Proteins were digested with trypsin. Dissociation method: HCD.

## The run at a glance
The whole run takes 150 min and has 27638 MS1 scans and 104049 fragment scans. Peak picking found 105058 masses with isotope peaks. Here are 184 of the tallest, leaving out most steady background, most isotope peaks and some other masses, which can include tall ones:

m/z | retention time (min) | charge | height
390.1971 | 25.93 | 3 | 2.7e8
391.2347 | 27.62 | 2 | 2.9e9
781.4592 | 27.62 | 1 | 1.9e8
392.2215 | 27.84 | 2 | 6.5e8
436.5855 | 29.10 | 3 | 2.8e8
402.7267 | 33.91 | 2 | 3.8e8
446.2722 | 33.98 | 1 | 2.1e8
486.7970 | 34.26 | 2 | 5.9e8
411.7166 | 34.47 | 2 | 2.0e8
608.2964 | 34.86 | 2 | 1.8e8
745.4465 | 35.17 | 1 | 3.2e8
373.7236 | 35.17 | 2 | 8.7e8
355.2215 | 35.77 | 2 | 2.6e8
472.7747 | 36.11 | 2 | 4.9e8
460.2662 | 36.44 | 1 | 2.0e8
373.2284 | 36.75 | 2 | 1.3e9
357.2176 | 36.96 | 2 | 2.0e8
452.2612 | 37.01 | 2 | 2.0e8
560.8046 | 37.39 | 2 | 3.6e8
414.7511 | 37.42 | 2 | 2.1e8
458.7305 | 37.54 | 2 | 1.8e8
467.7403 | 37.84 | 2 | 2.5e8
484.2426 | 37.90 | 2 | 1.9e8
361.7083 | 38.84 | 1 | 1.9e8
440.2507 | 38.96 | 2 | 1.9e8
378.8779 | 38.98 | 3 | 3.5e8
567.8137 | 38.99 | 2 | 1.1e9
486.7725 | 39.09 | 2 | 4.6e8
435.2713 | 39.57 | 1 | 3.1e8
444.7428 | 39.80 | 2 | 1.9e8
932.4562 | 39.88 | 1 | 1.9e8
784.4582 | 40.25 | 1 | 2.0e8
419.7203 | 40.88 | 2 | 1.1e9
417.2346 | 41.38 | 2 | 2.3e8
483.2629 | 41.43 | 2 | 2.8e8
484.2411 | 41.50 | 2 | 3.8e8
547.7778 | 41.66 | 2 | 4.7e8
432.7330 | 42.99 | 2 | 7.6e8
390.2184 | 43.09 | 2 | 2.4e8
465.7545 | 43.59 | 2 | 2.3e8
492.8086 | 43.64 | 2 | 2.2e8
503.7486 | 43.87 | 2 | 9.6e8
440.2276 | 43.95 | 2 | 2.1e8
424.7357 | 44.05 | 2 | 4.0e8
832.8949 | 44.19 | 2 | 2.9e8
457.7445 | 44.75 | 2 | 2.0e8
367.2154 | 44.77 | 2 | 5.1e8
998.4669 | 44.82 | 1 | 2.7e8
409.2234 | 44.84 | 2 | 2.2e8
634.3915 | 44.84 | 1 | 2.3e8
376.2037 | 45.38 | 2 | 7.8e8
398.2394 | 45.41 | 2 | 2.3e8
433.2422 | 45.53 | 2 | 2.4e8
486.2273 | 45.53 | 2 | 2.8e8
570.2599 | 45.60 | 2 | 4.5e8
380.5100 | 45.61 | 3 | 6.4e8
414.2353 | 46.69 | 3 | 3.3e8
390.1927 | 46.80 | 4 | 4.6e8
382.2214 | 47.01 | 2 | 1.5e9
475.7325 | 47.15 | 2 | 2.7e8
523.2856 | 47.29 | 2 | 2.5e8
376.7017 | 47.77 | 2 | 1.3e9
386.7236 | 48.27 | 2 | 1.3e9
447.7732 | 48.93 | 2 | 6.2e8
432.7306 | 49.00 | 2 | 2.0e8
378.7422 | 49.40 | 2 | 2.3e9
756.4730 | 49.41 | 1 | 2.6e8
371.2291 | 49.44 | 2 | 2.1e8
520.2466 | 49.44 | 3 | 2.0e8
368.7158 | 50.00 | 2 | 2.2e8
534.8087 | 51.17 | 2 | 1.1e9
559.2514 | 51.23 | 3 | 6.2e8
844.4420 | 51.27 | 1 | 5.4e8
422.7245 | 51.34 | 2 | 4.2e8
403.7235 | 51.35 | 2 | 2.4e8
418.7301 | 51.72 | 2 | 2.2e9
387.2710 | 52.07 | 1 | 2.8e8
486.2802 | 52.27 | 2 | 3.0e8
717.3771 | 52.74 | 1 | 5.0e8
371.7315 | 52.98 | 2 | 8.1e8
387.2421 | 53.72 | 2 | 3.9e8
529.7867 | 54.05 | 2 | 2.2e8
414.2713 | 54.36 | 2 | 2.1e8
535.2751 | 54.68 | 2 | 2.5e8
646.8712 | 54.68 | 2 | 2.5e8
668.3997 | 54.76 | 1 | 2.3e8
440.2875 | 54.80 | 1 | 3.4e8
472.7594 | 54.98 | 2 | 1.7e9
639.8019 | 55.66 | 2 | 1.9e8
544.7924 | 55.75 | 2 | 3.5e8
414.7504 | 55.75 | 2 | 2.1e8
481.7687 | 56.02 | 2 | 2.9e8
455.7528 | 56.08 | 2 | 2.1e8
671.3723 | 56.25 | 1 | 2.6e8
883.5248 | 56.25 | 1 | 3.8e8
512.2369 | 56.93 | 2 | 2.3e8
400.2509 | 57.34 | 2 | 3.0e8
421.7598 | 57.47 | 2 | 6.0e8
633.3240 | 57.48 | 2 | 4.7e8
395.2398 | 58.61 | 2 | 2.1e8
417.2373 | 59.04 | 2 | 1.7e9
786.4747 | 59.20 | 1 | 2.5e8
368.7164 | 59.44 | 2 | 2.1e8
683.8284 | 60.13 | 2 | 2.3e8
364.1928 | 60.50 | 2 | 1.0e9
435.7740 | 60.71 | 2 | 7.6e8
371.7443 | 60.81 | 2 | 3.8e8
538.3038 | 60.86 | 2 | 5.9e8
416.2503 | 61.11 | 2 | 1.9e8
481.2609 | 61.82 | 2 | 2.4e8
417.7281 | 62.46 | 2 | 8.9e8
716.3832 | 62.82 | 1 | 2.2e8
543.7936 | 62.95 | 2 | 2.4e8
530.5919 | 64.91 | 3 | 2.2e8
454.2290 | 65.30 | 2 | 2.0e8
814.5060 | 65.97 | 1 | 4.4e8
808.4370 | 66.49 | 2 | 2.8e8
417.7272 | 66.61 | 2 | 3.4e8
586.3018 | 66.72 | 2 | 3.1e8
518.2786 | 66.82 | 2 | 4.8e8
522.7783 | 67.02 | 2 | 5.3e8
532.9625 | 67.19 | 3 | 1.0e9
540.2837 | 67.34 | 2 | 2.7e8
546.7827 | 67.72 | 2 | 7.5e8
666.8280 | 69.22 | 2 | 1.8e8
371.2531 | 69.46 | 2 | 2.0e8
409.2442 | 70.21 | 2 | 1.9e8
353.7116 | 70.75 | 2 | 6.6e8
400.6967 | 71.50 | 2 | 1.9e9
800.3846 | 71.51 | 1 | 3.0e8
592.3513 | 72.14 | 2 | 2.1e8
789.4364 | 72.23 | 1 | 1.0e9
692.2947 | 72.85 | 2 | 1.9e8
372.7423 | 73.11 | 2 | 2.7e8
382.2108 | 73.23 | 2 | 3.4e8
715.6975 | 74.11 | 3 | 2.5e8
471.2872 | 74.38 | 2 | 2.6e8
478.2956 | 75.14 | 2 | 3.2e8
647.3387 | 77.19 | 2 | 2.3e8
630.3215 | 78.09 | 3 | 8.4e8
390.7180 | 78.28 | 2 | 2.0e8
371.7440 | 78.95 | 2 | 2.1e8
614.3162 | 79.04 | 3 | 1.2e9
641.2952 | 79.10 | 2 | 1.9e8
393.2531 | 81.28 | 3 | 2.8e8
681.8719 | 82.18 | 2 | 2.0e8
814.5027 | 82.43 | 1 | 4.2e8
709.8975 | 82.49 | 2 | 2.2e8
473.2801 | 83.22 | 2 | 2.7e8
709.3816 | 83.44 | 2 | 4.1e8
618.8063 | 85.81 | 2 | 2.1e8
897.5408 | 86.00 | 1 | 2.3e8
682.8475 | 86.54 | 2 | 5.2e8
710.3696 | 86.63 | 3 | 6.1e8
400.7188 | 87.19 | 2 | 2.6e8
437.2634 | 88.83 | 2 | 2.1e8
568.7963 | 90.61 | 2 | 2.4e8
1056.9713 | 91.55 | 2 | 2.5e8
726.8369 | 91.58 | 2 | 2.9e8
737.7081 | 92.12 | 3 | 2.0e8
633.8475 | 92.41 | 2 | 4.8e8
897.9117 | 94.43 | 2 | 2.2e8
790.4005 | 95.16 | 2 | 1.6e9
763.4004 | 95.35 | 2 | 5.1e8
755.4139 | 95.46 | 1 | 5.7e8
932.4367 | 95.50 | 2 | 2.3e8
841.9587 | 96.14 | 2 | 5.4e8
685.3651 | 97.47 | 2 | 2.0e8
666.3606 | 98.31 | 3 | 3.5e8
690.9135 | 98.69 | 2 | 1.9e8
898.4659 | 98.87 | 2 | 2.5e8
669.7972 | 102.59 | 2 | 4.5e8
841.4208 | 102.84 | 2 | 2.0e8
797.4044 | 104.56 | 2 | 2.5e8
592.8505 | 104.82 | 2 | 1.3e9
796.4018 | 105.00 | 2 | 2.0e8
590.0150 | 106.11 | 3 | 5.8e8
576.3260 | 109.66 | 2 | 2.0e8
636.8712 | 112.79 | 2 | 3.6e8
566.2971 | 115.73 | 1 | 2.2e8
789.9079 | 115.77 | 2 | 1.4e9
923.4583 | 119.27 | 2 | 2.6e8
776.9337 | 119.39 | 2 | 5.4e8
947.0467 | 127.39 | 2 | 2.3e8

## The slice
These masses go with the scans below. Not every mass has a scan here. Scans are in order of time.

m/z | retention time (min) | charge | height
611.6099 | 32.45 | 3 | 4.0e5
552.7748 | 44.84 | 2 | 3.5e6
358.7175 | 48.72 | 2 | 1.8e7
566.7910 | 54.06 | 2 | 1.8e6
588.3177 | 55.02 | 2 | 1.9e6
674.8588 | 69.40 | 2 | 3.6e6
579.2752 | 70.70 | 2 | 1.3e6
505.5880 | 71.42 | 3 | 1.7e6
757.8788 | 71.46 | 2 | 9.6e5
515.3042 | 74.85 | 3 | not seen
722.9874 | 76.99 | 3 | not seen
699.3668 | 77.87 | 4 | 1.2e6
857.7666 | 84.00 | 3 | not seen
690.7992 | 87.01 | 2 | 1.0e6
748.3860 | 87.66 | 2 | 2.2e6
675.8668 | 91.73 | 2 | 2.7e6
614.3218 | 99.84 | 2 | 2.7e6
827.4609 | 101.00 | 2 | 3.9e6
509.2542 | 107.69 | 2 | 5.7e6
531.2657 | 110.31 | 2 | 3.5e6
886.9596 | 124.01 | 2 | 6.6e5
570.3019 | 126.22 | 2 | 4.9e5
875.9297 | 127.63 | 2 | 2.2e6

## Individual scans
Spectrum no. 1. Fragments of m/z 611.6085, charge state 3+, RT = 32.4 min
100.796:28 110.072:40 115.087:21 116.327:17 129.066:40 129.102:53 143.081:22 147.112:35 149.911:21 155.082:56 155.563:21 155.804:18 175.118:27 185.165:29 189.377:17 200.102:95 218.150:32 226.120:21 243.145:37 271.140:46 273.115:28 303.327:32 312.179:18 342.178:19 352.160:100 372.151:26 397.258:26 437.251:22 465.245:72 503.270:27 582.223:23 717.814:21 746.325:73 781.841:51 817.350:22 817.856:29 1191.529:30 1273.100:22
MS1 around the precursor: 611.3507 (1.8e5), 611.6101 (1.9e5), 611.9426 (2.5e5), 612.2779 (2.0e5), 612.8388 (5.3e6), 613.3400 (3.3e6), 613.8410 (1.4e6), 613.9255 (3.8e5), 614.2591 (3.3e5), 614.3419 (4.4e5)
Peak identities: {"y1": 147.112, "y2": 218.150, "y10": 1191.529, "y13^2+": 717.814, "y14^2+": 746.325, "y15^2+": 781.841, "y16^2+": 817.350, "b2": 129.066, "b3": 200.102, "b4": 271.140, "b5": 342.178, "y1-H2O": 129.102, "a4": 243.145, "y16^2+ isotope": 817.856}
Best candidate: AGAAAGGDAAEEEKEEEAK (fairly high, 90%)

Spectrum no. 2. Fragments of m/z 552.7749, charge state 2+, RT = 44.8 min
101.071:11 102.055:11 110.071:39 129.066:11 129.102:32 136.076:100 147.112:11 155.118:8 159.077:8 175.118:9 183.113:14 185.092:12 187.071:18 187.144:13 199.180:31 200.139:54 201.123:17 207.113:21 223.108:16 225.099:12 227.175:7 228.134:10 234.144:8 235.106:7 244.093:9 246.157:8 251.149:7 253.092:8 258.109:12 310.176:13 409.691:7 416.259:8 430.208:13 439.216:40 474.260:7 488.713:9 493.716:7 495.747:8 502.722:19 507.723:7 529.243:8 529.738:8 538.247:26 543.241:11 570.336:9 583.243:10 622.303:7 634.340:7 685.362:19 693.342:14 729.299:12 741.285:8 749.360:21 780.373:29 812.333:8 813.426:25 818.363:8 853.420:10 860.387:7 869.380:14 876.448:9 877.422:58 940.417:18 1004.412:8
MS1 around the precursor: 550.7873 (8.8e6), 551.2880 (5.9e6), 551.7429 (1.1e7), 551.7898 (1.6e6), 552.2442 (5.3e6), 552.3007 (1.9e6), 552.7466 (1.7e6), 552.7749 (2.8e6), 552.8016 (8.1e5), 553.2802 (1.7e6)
Peak identities: {"y1": 175.118, "y2": 246.157, "y4": 416.259, "y6": 634.340, "y7": 749.360, "y8": 877.422, "y8^2+": 439.216, "y9^2+": 495.747, "b2": 228.134, "y6-CH4SO": 570.336, "y7-CH4SO": 685.362, "y8-CH4SO": 813.426, "y8-NH3": 860.387, "y8-H2O^2+": 430.208, "a2": 200.139, "immonium Q": 101.071}
Best candidate: NLQDAM[Oxidation]AVAR (high, 99%)

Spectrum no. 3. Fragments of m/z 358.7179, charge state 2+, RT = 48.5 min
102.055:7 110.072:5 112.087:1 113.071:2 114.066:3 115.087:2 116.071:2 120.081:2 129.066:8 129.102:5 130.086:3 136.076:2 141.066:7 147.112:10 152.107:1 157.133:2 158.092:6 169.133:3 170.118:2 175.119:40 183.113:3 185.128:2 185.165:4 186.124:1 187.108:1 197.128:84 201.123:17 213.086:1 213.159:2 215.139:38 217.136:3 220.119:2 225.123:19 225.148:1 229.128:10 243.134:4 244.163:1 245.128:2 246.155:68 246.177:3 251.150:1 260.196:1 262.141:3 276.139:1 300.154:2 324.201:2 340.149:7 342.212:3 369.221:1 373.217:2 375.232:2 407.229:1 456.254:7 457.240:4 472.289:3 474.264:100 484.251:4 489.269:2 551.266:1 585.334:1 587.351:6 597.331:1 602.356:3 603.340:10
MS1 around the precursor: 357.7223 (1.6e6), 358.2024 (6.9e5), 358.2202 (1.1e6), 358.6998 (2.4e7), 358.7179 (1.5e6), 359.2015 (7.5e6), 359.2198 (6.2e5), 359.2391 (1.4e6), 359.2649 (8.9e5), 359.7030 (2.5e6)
Peak identities: {"y1": 147.112, "y2": 260.196, "b2": 186.124, "b4": 342.212, "b5": 457.240, "y1-H2O": 129.102, "y1-NH3": 130.086, "b4-H2O": 324.201, "b5-H2O^2+": 220.119}
Best candidate: KGGVDLK (very low, 20%); or GVKGDLK (very low, 15%); or another sequence or form (medium, 65%)
More than one sequence is compatible with the scan.

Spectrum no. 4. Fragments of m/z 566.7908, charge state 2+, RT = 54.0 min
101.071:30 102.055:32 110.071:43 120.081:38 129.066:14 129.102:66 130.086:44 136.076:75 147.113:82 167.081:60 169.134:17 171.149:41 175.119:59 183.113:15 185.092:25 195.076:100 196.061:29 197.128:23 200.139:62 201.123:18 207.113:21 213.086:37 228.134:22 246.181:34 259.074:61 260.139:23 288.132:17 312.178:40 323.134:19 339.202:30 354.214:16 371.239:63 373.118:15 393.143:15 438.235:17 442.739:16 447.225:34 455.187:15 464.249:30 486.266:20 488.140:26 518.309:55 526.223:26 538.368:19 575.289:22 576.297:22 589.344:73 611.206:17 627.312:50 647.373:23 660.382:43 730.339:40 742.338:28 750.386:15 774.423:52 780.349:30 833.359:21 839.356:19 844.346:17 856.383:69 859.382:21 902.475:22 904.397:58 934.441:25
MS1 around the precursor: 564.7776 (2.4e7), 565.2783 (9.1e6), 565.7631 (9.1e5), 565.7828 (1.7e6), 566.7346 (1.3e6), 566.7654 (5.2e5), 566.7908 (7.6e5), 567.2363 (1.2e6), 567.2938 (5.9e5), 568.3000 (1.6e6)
Peak identities: {"y1": 175.119, "y3": 371.239, "y4": 518.309, "y5": 589.344, "y6": 660.382, "y7": 774.423, "y8": 902.475, "y3-NH3": 354.214, "b2-H2O": 213.086, "b4-H2O": 455.187, "b5-H2O": 526.223, "a1": 102.055, "immonium Q": 101.071, "immonium F": 120.081}
Best candidate: ETQNAAFPVR (high, 99%)

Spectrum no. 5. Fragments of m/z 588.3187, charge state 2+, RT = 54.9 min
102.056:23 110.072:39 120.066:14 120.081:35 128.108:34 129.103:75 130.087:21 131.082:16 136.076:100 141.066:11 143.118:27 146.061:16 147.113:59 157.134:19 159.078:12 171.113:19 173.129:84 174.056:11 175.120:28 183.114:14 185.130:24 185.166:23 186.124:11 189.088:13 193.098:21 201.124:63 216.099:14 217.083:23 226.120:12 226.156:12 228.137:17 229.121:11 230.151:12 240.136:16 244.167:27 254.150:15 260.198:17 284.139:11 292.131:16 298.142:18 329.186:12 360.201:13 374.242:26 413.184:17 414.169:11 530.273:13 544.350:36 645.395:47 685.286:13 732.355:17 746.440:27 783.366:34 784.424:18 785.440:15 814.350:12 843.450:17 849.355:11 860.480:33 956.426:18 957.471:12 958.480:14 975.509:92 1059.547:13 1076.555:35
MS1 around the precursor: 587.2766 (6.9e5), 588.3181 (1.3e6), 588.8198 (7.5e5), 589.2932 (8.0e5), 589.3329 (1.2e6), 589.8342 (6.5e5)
Peak identities: {"y1": 147.113, "y2": 260.198, "y3": 374.242, "y5": 544.350, "y6": 645.395, "y7": 746.440, "y8": 860.480, "y9": 975.509, "y10": 1076.555, "b2": 201.124, "y1-H2O": 129.103, "y1-NH3": 130.087, "y8-NH3": 843.450, "y9-NH3": 958.480, "y10-NH3": 1059.547, "y10-NH3^2+": 530.273, "b2-H2O": 183.114, "b3-H2O": 298.142, "a2": 173.129}
Best candidate: VTDNTTGLNLK (high, 99%)

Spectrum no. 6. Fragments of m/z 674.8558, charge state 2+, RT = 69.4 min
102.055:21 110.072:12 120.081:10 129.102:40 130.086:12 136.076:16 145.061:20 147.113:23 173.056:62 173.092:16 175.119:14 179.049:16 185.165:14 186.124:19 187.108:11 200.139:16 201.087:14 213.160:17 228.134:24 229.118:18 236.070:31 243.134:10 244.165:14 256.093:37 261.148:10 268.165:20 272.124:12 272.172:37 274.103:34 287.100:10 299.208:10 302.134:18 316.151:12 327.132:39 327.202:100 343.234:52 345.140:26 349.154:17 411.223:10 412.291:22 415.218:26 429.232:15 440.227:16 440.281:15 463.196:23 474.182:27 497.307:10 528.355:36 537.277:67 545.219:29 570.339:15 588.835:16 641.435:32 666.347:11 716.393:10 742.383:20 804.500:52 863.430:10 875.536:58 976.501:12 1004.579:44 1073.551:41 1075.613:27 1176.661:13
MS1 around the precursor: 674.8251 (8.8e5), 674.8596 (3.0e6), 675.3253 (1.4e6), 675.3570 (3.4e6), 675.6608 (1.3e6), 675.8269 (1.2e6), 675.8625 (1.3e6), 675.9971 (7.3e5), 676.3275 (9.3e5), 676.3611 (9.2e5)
Peak identities: nothing assigned
Best candidate: no confident match
Several fragments fit a peptide of similar m/z: DGNEFM[Oxidation]LKPPHGDGLPQR, charge 3, m/z 675.33; its peaks: b2 173.056, y1 175.119, b3 287.100, y5 570.339, y7 742.383, y9 976.501, y10 1073.551

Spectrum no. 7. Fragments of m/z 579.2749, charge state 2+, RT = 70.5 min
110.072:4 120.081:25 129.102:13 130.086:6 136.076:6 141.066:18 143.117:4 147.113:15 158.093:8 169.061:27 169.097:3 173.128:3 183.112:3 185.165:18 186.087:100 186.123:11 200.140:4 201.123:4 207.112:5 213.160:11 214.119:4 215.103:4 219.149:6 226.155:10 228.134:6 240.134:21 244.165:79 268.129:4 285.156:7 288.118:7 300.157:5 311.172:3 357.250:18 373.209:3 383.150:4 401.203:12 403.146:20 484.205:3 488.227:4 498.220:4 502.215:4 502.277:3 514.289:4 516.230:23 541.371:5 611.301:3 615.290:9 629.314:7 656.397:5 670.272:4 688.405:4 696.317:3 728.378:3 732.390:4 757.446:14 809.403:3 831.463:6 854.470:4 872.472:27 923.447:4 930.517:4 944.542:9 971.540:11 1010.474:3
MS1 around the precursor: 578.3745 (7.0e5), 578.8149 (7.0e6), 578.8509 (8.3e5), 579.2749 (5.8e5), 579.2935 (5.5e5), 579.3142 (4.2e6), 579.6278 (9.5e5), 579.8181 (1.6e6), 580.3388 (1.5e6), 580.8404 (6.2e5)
Peak identities: {"y1": 147.113, "y6": 696.317, "y7": 809.403, "y8": 923.447, "y9": 1010.474, "y1-H2O": 129.102, "y1-NH3": 130.086, "a2": 207.112, "immonium F": 120.081}
Best candidate: FSNLEDASFK (fairly high, 85%); or another sequence or form (very low, 15%)

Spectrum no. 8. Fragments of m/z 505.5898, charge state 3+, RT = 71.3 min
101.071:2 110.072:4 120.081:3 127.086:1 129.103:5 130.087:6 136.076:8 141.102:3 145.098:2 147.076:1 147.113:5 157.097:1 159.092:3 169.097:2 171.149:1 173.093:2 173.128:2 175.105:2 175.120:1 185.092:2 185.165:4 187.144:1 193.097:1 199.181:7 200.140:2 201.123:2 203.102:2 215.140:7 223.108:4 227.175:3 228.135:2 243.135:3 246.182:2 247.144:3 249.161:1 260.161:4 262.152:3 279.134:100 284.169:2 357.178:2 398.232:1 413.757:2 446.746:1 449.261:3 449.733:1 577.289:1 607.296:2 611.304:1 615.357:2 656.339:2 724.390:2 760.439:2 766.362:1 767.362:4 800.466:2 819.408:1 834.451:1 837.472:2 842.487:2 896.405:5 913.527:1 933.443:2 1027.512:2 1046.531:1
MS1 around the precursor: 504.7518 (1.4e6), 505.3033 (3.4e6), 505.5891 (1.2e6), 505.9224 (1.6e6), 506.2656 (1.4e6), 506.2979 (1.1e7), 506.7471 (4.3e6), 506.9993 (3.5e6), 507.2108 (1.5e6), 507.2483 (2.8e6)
Peak identities: {"y1": 147.113, "y2": 246.182, "y5": 577.289, "y9": 1027.512, "y10^2+": 607.296, "b2": 203.102, "y1-H2O": 129.103, "y1-NH3": 130.087, "b2-H2O": 185.092, "a2": 175.105, "immonium H": 110.072, "immonium W": 159.092}
Best candidate: TTVWAEHLSDEVK (fairly high, 85%); or another sequence or form (very low, 15%)

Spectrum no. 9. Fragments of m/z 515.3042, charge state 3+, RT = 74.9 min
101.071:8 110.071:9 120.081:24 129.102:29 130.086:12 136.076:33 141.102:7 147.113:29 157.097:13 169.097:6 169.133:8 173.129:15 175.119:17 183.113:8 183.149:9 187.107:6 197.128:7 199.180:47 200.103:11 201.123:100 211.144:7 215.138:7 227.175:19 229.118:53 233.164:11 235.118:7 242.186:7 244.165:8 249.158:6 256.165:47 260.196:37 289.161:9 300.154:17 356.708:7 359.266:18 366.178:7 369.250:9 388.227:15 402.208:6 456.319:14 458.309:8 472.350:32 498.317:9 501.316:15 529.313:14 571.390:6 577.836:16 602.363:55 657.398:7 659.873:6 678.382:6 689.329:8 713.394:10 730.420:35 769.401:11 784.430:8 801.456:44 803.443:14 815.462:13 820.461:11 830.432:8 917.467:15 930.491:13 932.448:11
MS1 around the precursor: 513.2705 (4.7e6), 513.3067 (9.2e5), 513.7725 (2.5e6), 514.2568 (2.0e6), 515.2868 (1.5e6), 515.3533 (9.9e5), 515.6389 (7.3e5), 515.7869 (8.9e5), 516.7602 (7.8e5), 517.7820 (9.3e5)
Peak identities: {"y1": 147.113, "y2": 260.196, "y3": 359.266, "y4": 456.319, "y9^2+": 529.313, "y10^2+": 577.836, "b2": 227.175, "y1-H2O": 129.102, "y1-NH3": 130.086, "y2-H2O": 242.186, "a2": 199.180, "int. HVE": 366.178, "immonium H": 110.071, "immonium Y": 136.076}
Best candidate: LIYPHVEHVPVLK (high, 99%)

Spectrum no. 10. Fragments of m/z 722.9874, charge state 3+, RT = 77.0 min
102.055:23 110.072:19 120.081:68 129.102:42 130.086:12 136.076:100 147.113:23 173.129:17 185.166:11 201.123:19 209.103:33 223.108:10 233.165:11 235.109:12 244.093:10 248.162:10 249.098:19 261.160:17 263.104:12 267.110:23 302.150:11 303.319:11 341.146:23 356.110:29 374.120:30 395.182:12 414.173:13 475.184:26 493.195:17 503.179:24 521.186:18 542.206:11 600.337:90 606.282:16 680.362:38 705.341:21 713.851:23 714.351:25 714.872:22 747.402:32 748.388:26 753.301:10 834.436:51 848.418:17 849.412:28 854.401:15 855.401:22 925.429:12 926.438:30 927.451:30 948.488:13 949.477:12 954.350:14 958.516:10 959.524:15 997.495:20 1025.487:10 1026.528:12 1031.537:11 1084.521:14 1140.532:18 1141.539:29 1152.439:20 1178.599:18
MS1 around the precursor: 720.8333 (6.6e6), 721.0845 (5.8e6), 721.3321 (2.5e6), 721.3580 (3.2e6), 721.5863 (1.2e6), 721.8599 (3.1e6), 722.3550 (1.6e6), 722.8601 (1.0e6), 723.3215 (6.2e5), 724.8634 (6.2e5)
Peak identities: {"y1": 147.113, "y5": 600.337, "y6": 747.402, "y7": 834.436, "y8": 997.495, "y9": 1084.521, "b2": 209.103, "b3": 395.182, "b6": 753.301, "b9^2+": 542.206, "y1-H2O": 129.102, "y1-NH3": 130.086, "b10-H2O": 1152.439, "int. PEN": 341.146, "immonium E": 102.055, "immonium H": 110.072, "immonium F": 120.081, "immonium Y": 136.076}
Best candidate: AHWNDESNESYSFPENIK (high, 99%)

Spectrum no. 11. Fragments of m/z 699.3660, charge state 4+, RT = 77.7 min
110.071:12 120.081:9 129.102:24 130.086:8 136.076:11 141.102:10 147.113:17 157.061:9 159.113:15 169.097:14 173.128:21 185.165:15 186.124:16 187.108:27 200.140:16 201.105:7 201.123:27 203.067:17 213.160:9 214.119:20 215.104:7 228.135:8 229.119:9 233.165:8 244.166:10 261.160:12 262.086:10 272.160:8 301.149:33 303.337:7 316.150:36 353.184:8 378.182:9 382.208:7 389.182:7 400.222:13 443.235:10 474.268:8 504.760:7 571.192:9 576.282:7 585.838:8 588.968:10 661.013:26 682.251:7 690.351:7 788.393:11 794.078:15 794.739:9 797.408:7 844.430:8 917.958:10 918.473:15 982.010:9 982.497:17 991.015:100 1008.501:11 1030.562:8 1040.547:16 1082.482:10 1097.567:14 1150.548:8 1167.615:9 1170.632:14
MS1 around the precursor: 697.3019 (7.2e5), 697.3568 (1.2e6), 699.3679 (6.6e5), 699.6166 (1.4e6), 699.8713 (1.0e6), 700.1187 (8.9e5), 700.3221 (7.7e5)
Peak identities: {"y1": 147.113, "y9": 1030.562, "y10": 1167.615, "y17^2+": 991.015, "y17^3+": 661.013, "y18^2+": 1040.547, "y19^2+": 1097.567, "y21^3+": 794.078, "b2": 203.067, "b3": 316.150, "b16^3+": 588.968, "y1-H2O": 129.102, "y1-NH3": 130.086, "y17-H2O^2+": 982.010, "y17-NH3^2+": 982.497, "b8-NH3": 797.408, "int. SVN": 301.149, "int. VSVN": 400.222, "immonium H": 110.071}
Best candidate: SDIVSVNVPLNHNTHHLINAETIEK (fairly high, 90%)

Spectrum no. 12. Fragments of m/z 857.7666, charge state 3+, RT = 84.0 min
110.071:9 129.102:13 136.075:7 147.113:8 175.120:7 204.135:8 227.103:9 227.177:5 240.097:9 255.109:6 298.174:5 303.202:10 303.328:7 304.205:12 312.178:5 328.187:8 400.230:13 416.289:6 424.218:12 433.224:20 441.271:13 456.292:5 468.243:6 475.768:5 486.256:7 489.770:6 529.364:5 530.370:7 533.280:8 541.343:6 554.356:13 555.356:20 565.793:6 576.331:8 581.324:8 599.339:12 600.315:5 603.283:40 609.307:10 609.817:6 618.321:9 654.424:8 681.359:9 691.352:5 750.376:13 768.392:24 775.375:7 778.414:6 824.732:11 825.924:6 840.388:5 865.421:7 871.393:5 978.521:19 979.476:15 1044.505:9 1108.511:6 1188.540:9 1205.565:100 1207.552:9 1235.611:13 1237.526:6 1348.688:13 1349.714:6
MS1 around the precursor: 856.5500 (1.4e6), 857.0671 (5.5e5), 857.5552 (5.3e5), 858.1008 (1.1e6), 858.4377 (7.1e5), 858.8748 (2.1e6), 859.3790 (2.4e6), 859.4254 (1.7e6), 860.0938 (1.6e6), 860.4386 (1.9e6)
Peak identities: {"y1": 147.113, "y5": 576.331, "y6": 691.352, "y8": 865.421, "y9": 979.476, "y10": 1108.511, "y11": 1205.565, "y11^2+": 603.283, "b6": 681.359, "b7": 768.392, "b8^2+": 433.224, "b9": 978.521, "b9^2+": 489.770, "b10^2+": 533.280, "y1-H2O": 129.102, "y11-NH3": 1188.540, "y20-NH3^2+": 1044.505, "b7-H2O": 750.376, "b8-H2O^2+": 424.218, "b12-H2O": 1235.611, "b12-H2O^2+": 618.321, "b13-H2O": 1348.688, "int. PE": 227.103, "int. LSP": 298.174, "int. PISTS": 486.256, "int. PISTSI": 599.339, "immonium H": 110.071}
Best candidate: LDHTTLSPISTSIPENSSDLQTSK (high, 99%)

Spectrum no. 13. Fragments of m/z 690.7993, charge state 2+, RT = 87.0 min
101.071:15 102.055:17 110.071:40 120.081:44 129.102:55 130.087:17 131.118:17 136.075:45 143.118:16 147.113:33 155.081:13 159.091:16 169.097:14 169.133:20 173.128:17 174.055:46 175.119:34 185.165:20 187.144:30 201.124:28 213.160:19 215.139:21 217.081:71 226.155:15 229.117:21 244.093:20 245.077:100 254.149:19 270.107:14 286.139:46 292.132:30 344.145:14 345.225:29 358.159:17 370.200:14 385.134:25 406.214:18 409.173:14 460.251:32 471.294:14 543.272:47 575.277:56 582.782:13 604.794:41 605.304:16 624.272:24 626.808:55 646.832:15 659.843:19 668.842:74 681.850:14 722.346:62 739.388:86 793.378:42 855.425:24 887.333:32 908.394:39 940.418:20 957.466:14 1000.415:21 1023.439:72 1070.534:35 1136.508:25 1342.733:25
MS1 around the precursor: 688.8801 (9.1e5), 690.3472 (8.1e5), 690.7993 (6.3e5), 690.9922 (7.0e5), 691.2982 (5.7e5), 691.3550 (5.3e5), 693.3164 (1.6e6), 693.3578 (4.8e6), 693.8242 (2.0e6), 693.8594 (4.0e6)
Peak identities: {"y1": 175.119, "y3": 345.225, "y4": 460.251, "y5": 575.277, "y6": 722.346, "y7": 793.378, "y9": 1023.439, "y10": 1136.508, "b2": 245.077, "b3": 358.159, "y11-H2O^2+": 624.272, "a2": 217.081, "int. DVA": 286.139, "int. LDD": 344.145, "immonium E": 102.055, "immonium F": 120.081}
Best candidate: DELDDAFN[Deamidated]DVAR (high, 99%)

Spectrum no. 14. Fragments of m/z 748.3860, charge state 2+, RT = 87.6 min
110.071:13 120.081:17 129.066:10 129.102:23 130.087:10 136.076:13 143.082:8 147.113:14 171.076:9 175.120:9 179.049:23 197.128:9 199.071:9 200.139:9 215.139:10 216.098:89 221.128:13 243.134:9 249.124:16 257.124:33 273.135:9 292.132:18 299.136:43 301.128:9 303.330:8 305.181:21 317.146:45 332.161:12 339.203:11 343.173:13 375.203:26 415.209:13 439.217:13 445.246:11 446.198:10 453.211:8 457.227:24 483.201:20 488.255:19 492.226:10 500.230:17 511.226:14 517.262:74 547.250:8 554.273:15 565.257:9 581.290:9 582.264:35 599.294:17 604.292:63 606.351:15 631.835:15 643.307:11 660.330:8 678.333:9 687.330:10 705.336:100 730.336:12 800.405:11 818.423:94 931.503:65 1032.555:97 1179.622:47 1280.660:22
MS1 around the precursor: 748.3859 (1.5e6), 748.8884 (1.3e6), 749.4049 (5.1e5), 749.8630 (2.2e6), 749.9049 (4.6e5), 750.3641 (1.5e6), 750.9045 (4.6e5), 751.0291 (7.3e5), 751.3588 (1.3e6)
Peak identities: {"y1": 147.113, "y3": 305.181, "y5": 517.262, "y6": 604.292, "y7": 705.336, "y8": 818.423, "y9": 931.503, "y10": 1032.555, "y11": 1179.622, "y12": 1280.660, "b2": 216.098, "b3": 317.146, "b5": 565.257, "b6": 678.333, "y1-H2O": 129.102, "y1-NH3": 130.087, "y2-H2O": 200.139, "y5-NH3": 500.230, "y7-H2O": 687.330, "y8-H2O": 800.405, "y12-H2O^2+": 631.835, "b2-NH3": 199.071, "b3-H2O": 299.136, "b4-H2O": 446.198, "b5-H2O": 547.250, "b6-H2O": 660.330, "int. TL-H2O": 197.128, "int. TL": 215.139, "int. TF-CO": 221.128, "int. TF": 249.124, "immonium F": 120.081}
Best candidate: TNTFTLLTSPDSAK (high, 99%)

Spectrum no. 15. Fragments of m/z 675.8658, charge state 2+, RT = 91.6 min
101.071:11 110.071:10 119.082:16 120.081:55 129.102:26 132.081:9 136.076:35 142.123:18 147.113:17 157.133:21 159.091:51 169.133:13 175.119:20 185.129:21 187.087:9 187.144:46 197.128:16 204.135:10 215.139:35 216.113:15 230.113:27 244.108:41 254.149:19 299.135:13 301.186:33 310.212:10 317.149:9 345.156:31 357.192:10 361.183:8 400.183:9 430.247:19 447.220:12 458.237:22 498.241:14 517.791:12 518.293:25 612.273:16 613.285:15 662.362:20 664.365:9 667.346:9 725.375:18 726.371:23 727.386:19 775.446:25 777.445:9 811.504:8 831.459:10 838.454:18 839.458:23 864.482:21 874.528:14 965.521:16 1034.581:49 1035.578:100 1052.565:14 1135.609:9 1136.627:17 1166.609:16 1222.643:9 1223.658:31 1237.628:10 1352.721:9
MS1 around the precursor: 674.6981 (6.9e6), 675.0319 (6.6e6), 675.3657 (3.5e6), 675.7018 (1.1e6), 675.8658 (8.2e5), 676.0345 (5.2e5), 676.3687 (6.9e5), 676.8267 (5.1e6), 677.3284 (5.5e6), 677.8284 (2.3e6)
Peak identities: {"y1": 175.119, "y3": 361.183, "y4": 498.241, "y5": 612.273, "y6": 725.375, "y7": 838.454, "y9": 1034.581, "y9^2+": 517.791, "y10": 1135.609, "y11": 1222.643, "b3": 317.149, "b3-H2O": 299.135, "a1": 101.071, "prec-NH3^2+": 667.346, "immonium H": 110.071}
Best candidate: QSTPVLLNHGER (fairly high, 90%)

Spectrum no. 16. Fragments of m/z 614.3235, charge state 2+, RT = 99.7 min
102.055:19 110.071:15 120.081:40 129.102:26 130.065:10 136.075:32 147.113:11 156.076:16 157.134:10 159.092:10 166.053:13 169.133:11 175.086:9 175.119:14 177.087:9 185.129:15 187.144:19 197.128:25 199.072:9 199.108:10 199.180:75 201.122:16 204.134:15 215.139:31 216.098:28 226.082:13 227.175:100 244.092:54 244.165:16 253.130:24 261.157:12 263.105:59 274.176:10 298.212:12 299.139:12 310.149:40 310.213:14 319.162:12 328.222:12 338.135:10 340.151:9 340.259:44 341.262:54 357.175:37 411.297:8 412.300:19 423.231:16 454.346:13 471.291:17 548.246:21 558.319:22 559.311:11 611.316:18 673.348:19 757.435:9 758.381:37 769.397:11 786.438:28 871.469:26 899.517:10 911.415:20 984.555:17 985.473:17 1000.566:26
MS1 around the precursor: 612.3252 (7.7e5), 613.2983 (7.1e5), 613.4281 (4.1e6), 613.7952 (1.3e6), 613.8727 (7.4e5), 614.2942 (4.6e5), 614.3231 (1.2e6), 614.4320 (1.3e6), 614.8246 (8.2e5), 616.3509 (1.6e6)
Peak identities: {"y1": 156.076, "y2": 253.130, "y3": 310.149, "y4": 423.231, "y6": 611.316, "y7": 758.381, "y8": 871.469, "y9": 984.555, "b2": 244.092, "b3": 357.175, "b2-H2O": 226.082, "b3-NH3": 340.151, "a2": 216.098, "immonium E": 102.055, "immonium H": 110.071, "immonium F": 120.081}
Best candidate: NELLFSTIGPH (high, 99%)

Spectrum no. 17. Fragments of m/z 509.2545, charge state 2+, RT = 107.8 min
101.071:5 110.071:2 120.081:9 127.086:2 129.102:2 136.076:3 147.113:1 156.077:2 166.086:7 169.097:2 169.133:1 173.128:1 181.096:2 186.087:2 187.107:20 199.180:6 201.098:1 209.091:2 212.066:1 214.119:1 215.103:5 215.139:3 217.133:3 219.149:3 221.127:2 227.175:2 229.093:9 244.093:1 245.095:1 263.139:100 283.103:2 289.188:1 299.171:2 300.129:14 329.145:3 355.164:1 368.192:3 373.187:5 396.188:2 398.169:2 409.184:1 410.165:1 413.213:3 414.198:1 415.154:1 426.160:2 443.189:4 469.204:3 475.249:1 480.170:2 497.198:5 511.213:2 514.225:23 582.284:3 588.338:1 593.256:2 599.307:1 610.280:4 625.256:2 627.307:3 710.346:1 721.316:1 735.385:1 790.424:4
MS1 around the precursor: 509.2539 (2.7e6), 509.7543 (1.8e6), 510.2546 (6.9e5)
Peak identities: {"y1": 166.086, "y2": 263.139, "b2": 215.103, "b3": 329.145, "b4": 443.189, "b5": 514.225, "b6": 627.307, "y3-H2O": 373.187, "b4-NH3": 426.160, "b5-NH3": 497.198, "b6-NH3": 610.280, "a2": 187.107, "int. NA": 186.087, "int. NN-CO": 201.098, "int. VN": 214.119, "int. NN": 229.093, "int. NAL": 299.171, "int. NNA": 300.129, "int. NNAL": 413.213, "immonium Q": 101.071, "immonium F": 120.081}
Best candidate: DVNNALQPF (high, 99%)

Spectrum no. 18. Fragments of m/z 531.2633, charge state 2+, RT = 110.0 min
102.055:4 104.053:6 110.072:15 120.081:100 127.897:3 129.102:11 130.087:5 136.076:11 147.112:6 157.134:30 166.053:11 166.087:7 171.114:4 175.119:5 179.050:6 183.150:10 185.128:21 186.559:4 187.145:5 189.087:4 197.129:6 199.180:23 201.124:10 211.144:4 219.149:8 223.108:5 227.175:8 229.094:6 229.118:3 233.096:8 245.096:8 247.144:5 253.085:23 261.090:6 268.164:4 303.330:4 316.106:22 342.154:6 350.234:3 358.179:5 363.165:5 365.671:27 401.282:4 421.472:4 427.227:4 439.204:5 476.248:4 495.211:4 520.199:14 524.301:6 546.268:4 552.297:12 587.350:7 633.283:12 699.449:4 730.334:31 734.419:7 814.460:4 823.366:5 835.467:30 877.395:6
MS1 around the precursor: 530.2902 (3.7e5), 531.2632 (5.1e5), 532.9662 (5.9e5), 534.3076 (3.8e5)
Peak identities: {"y1": 179.050, "y2": 316.106, "y4": 520.199, "y5": 633.283, "y6": 730.334, "y6^2+": 365.671, "y7": 877.395, "y7^2+": 439.204, "b2": 185.128, "a2": 157.134, "int. LG": 171.114, "int. PL-CO": 183.150, "int. PL": 211.144, "int. PLG": 268.164, "int. GFH": 342.154, "int. PLGFH": 552.297, "immonium H": 110.072, "immonium F": 120.081}
Best candidate: ALFPLGFHC[Carbamidomethyl] (high, 99%)

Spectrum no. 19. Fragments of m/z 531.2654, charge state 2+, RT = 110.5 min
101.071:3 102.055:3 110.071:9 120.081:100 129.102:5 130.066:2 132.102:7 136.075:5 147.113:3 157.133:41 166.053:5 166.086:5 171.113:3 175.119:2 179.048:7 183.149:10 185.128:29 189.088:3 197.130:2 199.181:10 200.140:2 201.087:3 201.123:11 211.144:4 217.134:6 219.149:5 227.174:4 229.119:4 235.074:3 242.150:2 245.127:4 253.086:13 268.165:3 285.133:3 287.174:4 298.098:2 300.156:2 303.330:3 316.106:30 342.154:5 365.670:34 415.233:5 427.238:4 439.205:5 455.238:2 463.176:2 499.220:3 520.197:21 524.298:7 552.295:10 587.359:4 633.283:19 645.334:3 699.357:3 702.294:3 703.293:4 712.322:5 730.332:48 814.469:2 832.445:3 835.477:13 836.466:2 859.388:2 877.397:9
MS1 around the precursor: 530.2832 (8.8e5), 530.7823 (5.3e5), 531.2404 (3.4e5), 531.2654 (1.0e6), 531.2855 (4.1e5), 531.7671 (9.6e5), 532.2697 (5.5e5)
The same precursor as scan 18. Recurring here: that scan's y1, y2, y4, y5, y6, y6^2+, y7 and y7^2+.
Peak identities: {"y1": 179.048, "y2": 316.106, "y3": 463.176, "y4": 520.197, "y5": 633.283, "y6": 730.332, "y6^2+": 365.670, "y7": 877.397, "y7^2+": 439.205, "b2": 185.128, "y2-H2O": 298.098, "a2": 157.133, "int. LG": 171.113, "int. PL-CO": 183.149, "int. PL": 211.144, "int. FP-CO": 217.134, "int. FP": 245.127, "int. PLG": 268.165, "int. FH": 285.133, "int. GFH": 342.154, "int. FPLG": 415.233, "int. LGFH": 455.238, "int. PLGFH": 552.295, "immonium H": 110.071, "immonium F": 120.081}
Best candidate: ALFPLGFHC[Carbamidomethyl] (high, 99%)

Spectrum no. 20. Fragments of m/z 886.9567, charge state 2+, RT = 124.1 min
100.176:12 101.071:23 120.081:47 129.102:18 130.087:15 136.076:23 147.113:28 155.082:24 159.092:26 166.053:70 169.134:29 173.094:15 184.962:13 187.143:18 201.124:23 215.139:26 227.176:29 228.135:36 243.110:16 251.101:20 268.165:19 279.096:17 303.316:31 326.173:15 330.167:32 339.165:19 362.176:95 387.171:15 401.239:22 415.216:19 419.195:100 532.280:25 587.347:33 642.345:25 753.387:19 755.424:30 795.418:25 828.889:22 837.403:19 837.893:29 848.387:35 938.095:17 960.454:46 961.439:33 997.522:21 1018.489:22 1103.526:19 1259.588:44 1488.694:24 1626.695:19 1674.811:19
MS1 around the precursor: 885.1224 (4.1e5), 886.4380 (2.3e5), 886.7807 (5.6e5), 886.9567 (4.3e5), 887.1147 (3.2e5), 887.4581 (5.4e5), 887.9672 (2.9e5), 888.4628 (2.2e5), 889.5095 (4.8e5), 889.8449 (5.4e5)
Peak identities: {"y1": 166.053, "y3": 362.176, "y4": 419.195, "y5": 532.280, "y9": 848.387, "y11": 1018.489, "b2": 215.139, "b3": 330.167, "b6": 642.345, "b7": 755.424, "y2-CH4SO": 201.124, "b8-NH3": 795.418, "a2": 187.143, "int. GIG": 228.135, "int. LGP": 268.165, "int. TDVV": 415.216}
Best candidate: ITDVVNIGIGGSDLGPVM[Oxidation] (high, 99%)

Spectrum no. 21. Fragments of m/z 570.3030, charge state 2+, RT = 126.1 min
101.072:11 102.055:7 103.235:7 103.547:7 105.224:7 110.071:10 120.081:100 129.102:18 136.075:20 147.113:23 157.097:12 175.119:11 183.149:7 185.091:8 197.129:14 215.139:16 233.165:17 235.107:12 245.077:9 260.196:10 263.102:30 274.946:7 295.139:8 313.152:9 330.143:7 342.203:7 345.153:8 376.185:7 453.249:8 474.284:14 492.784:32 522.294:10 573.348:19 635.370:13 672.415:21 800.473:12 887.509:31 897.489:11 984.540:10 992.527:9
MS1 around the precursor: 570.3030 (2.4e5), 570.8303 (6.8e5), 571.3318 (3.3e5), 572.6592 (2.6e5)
Peak identities: {"y1": 147.113, "y2": 260.196, "y4": 522.294, "y5": 635.370, "y8": 992.527, "b2": 263.102, "y1-H2O": 129.102, "a2": 235.107, "int. LLD": 342.203, "int. LDF": 376.185, "immonium E": 102.055, "immonium F": 120.081}
Best candidate: FDELLDFLK (fairly high, 90%)

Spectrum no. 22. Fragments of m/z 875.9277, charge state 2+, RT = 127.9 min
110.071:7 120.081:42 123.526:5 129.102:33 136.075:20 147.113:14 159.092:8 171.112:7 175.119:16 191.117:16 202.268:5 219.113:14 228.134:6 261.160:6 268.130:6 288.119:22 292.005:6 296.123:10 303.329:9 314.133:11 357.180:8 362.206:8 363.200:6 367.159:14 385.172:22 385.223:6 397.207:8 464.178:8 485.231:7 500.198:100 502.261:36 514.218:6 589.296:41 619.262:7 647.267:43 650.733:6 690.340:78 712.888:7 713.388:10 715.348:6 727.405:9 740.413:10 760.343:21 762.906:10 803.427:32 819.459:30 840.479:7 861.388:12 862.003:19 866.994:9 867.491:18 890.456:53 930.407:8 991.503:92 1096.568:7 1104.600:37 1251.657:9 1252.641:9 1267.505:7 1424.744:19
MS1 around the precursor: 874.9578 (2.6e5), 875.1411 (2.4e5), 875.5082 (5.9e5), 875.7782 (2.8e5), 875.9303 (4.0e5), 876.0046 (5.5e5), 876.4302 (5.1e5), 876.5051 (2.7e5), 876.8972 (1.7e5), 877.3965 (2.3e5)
Peak identities: {"y1": 175.119, "y4": 502.261, "y5": 589.296, "y6": 690.340, "y7": 803.427, "y8": 890.456, "y9": 991.503, "y10": 1104.600, "y11": 1251.657, "b3": 314.133, "b4": 385.172, "b5": 500.198, "b6": 647.267, "b7": 760.343, "y4-NH3": 485.231, "b3-H2O": 296.123, "b4-H2O": 367.159, "int. FL": 261.160, "int. TAD": 288.119, "int. FLT": 362.206, "immonium F": 120.081}
Best candidate: [Gln->pyro-Glu]-QTTADFLTSITSPTER (high, 99%)

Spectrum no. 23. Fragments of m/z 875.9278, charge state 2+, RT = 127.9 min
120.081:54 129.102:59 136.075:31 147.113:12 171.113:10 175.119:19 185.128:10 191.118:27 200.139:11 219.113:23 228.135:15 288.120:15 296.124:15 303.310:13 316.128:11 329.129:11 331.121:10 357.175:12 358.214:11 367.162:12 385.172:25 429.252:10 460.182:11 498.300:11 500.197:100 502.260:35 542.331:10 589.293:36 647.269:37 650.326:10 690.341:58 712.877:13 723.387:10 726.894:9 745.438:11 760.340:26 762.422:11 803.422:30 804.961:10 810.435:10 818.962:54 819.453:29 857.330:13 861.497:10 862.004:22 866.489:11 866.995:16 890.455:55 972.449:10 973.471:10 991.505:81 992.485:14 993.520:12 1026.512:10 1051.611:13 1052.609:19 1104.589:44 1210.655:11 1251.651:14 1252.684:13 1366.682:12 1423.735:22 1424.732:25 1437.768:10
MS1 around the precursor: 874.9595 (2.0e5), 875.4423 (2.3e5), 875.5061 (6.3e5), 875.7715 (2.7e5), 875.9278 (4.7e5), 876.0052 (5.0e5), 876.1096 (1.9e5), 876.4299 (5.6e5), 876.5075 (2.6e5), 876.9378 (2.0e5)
The same precursor as scan 22 and at about the same time. Shared peaks include that scan's y4, y5, y6, y7, y8, y9, y10 and y11.
Peak identities: {"y1": 175.119, "y4": 502.260, "y5": 589.293, "y6": 690.341, "y7": 803.422, "y8": 890.455, "y9": 991.505, "y10": 1104.589, "y11": 1251.651, "y12": 1366.682, "b4": 385.172, "b5": 500.197, "b6": 647.269, "b7": 760.340, "b3-H2O": 296.124, "b4-H2O": 367.162, "a4": 357.175, "int. TAD": 288.120, "immonium F": 120.081}
Best candidate: [Gln->pyro-Glu]-QTTADFLTSITSPTER (high, 99%)

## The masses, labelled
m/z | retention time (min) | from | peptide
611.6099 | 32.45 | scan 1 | AGAAAGGDAAEEEKEEEAK
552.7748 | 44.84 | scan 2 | NLQDAM[Oxidation]AVAR
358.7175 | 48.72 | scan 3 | KGGVDLK (only a guess)
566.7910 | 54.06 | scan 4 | ETQNAAFPVR
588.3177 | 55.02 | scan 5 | VTDNTTGLNLK
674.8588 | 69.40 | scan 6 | unknown
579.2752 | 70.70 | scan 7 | FSNLEDASFK
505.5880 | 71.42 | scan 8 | TTVWAEHLSDEVK
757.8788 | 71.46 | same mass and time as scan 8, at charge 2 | TTVWAEHLSDEVK
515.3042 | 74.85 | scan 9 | LIYPHVEHVPVLK
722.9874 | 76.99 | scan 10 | AHWNDESNESYSFPENIK
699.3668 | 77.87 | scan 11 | SDIVSVNVPLNHNTHHLINAETIEK
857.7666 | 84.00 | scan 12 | LDHTTLSPISTSIPENSSDLQTSK
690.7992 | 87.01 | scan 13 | DELDDAFN[Deamidated]DVAR
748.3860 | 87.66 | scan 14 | TNTFTLLTSPDSAK
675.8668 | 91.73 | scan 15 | QSTPVLLNHGER
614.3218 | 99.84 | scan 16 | NELLFSTIGPH
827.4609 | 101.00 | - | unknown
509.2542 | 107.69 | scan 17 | DVNNALQPF
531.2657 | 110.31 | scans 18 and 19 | ALFPLGFHC[Carbamidomethyl]
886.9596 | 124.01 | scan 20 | ITDVVNIGIGGSDLGPVM[Oxidation]
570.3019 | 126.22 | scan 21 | FDELLDFLK
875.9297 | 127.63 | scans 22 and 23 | [Gln->pyro-Glu]-QTTADFLTSITSPTER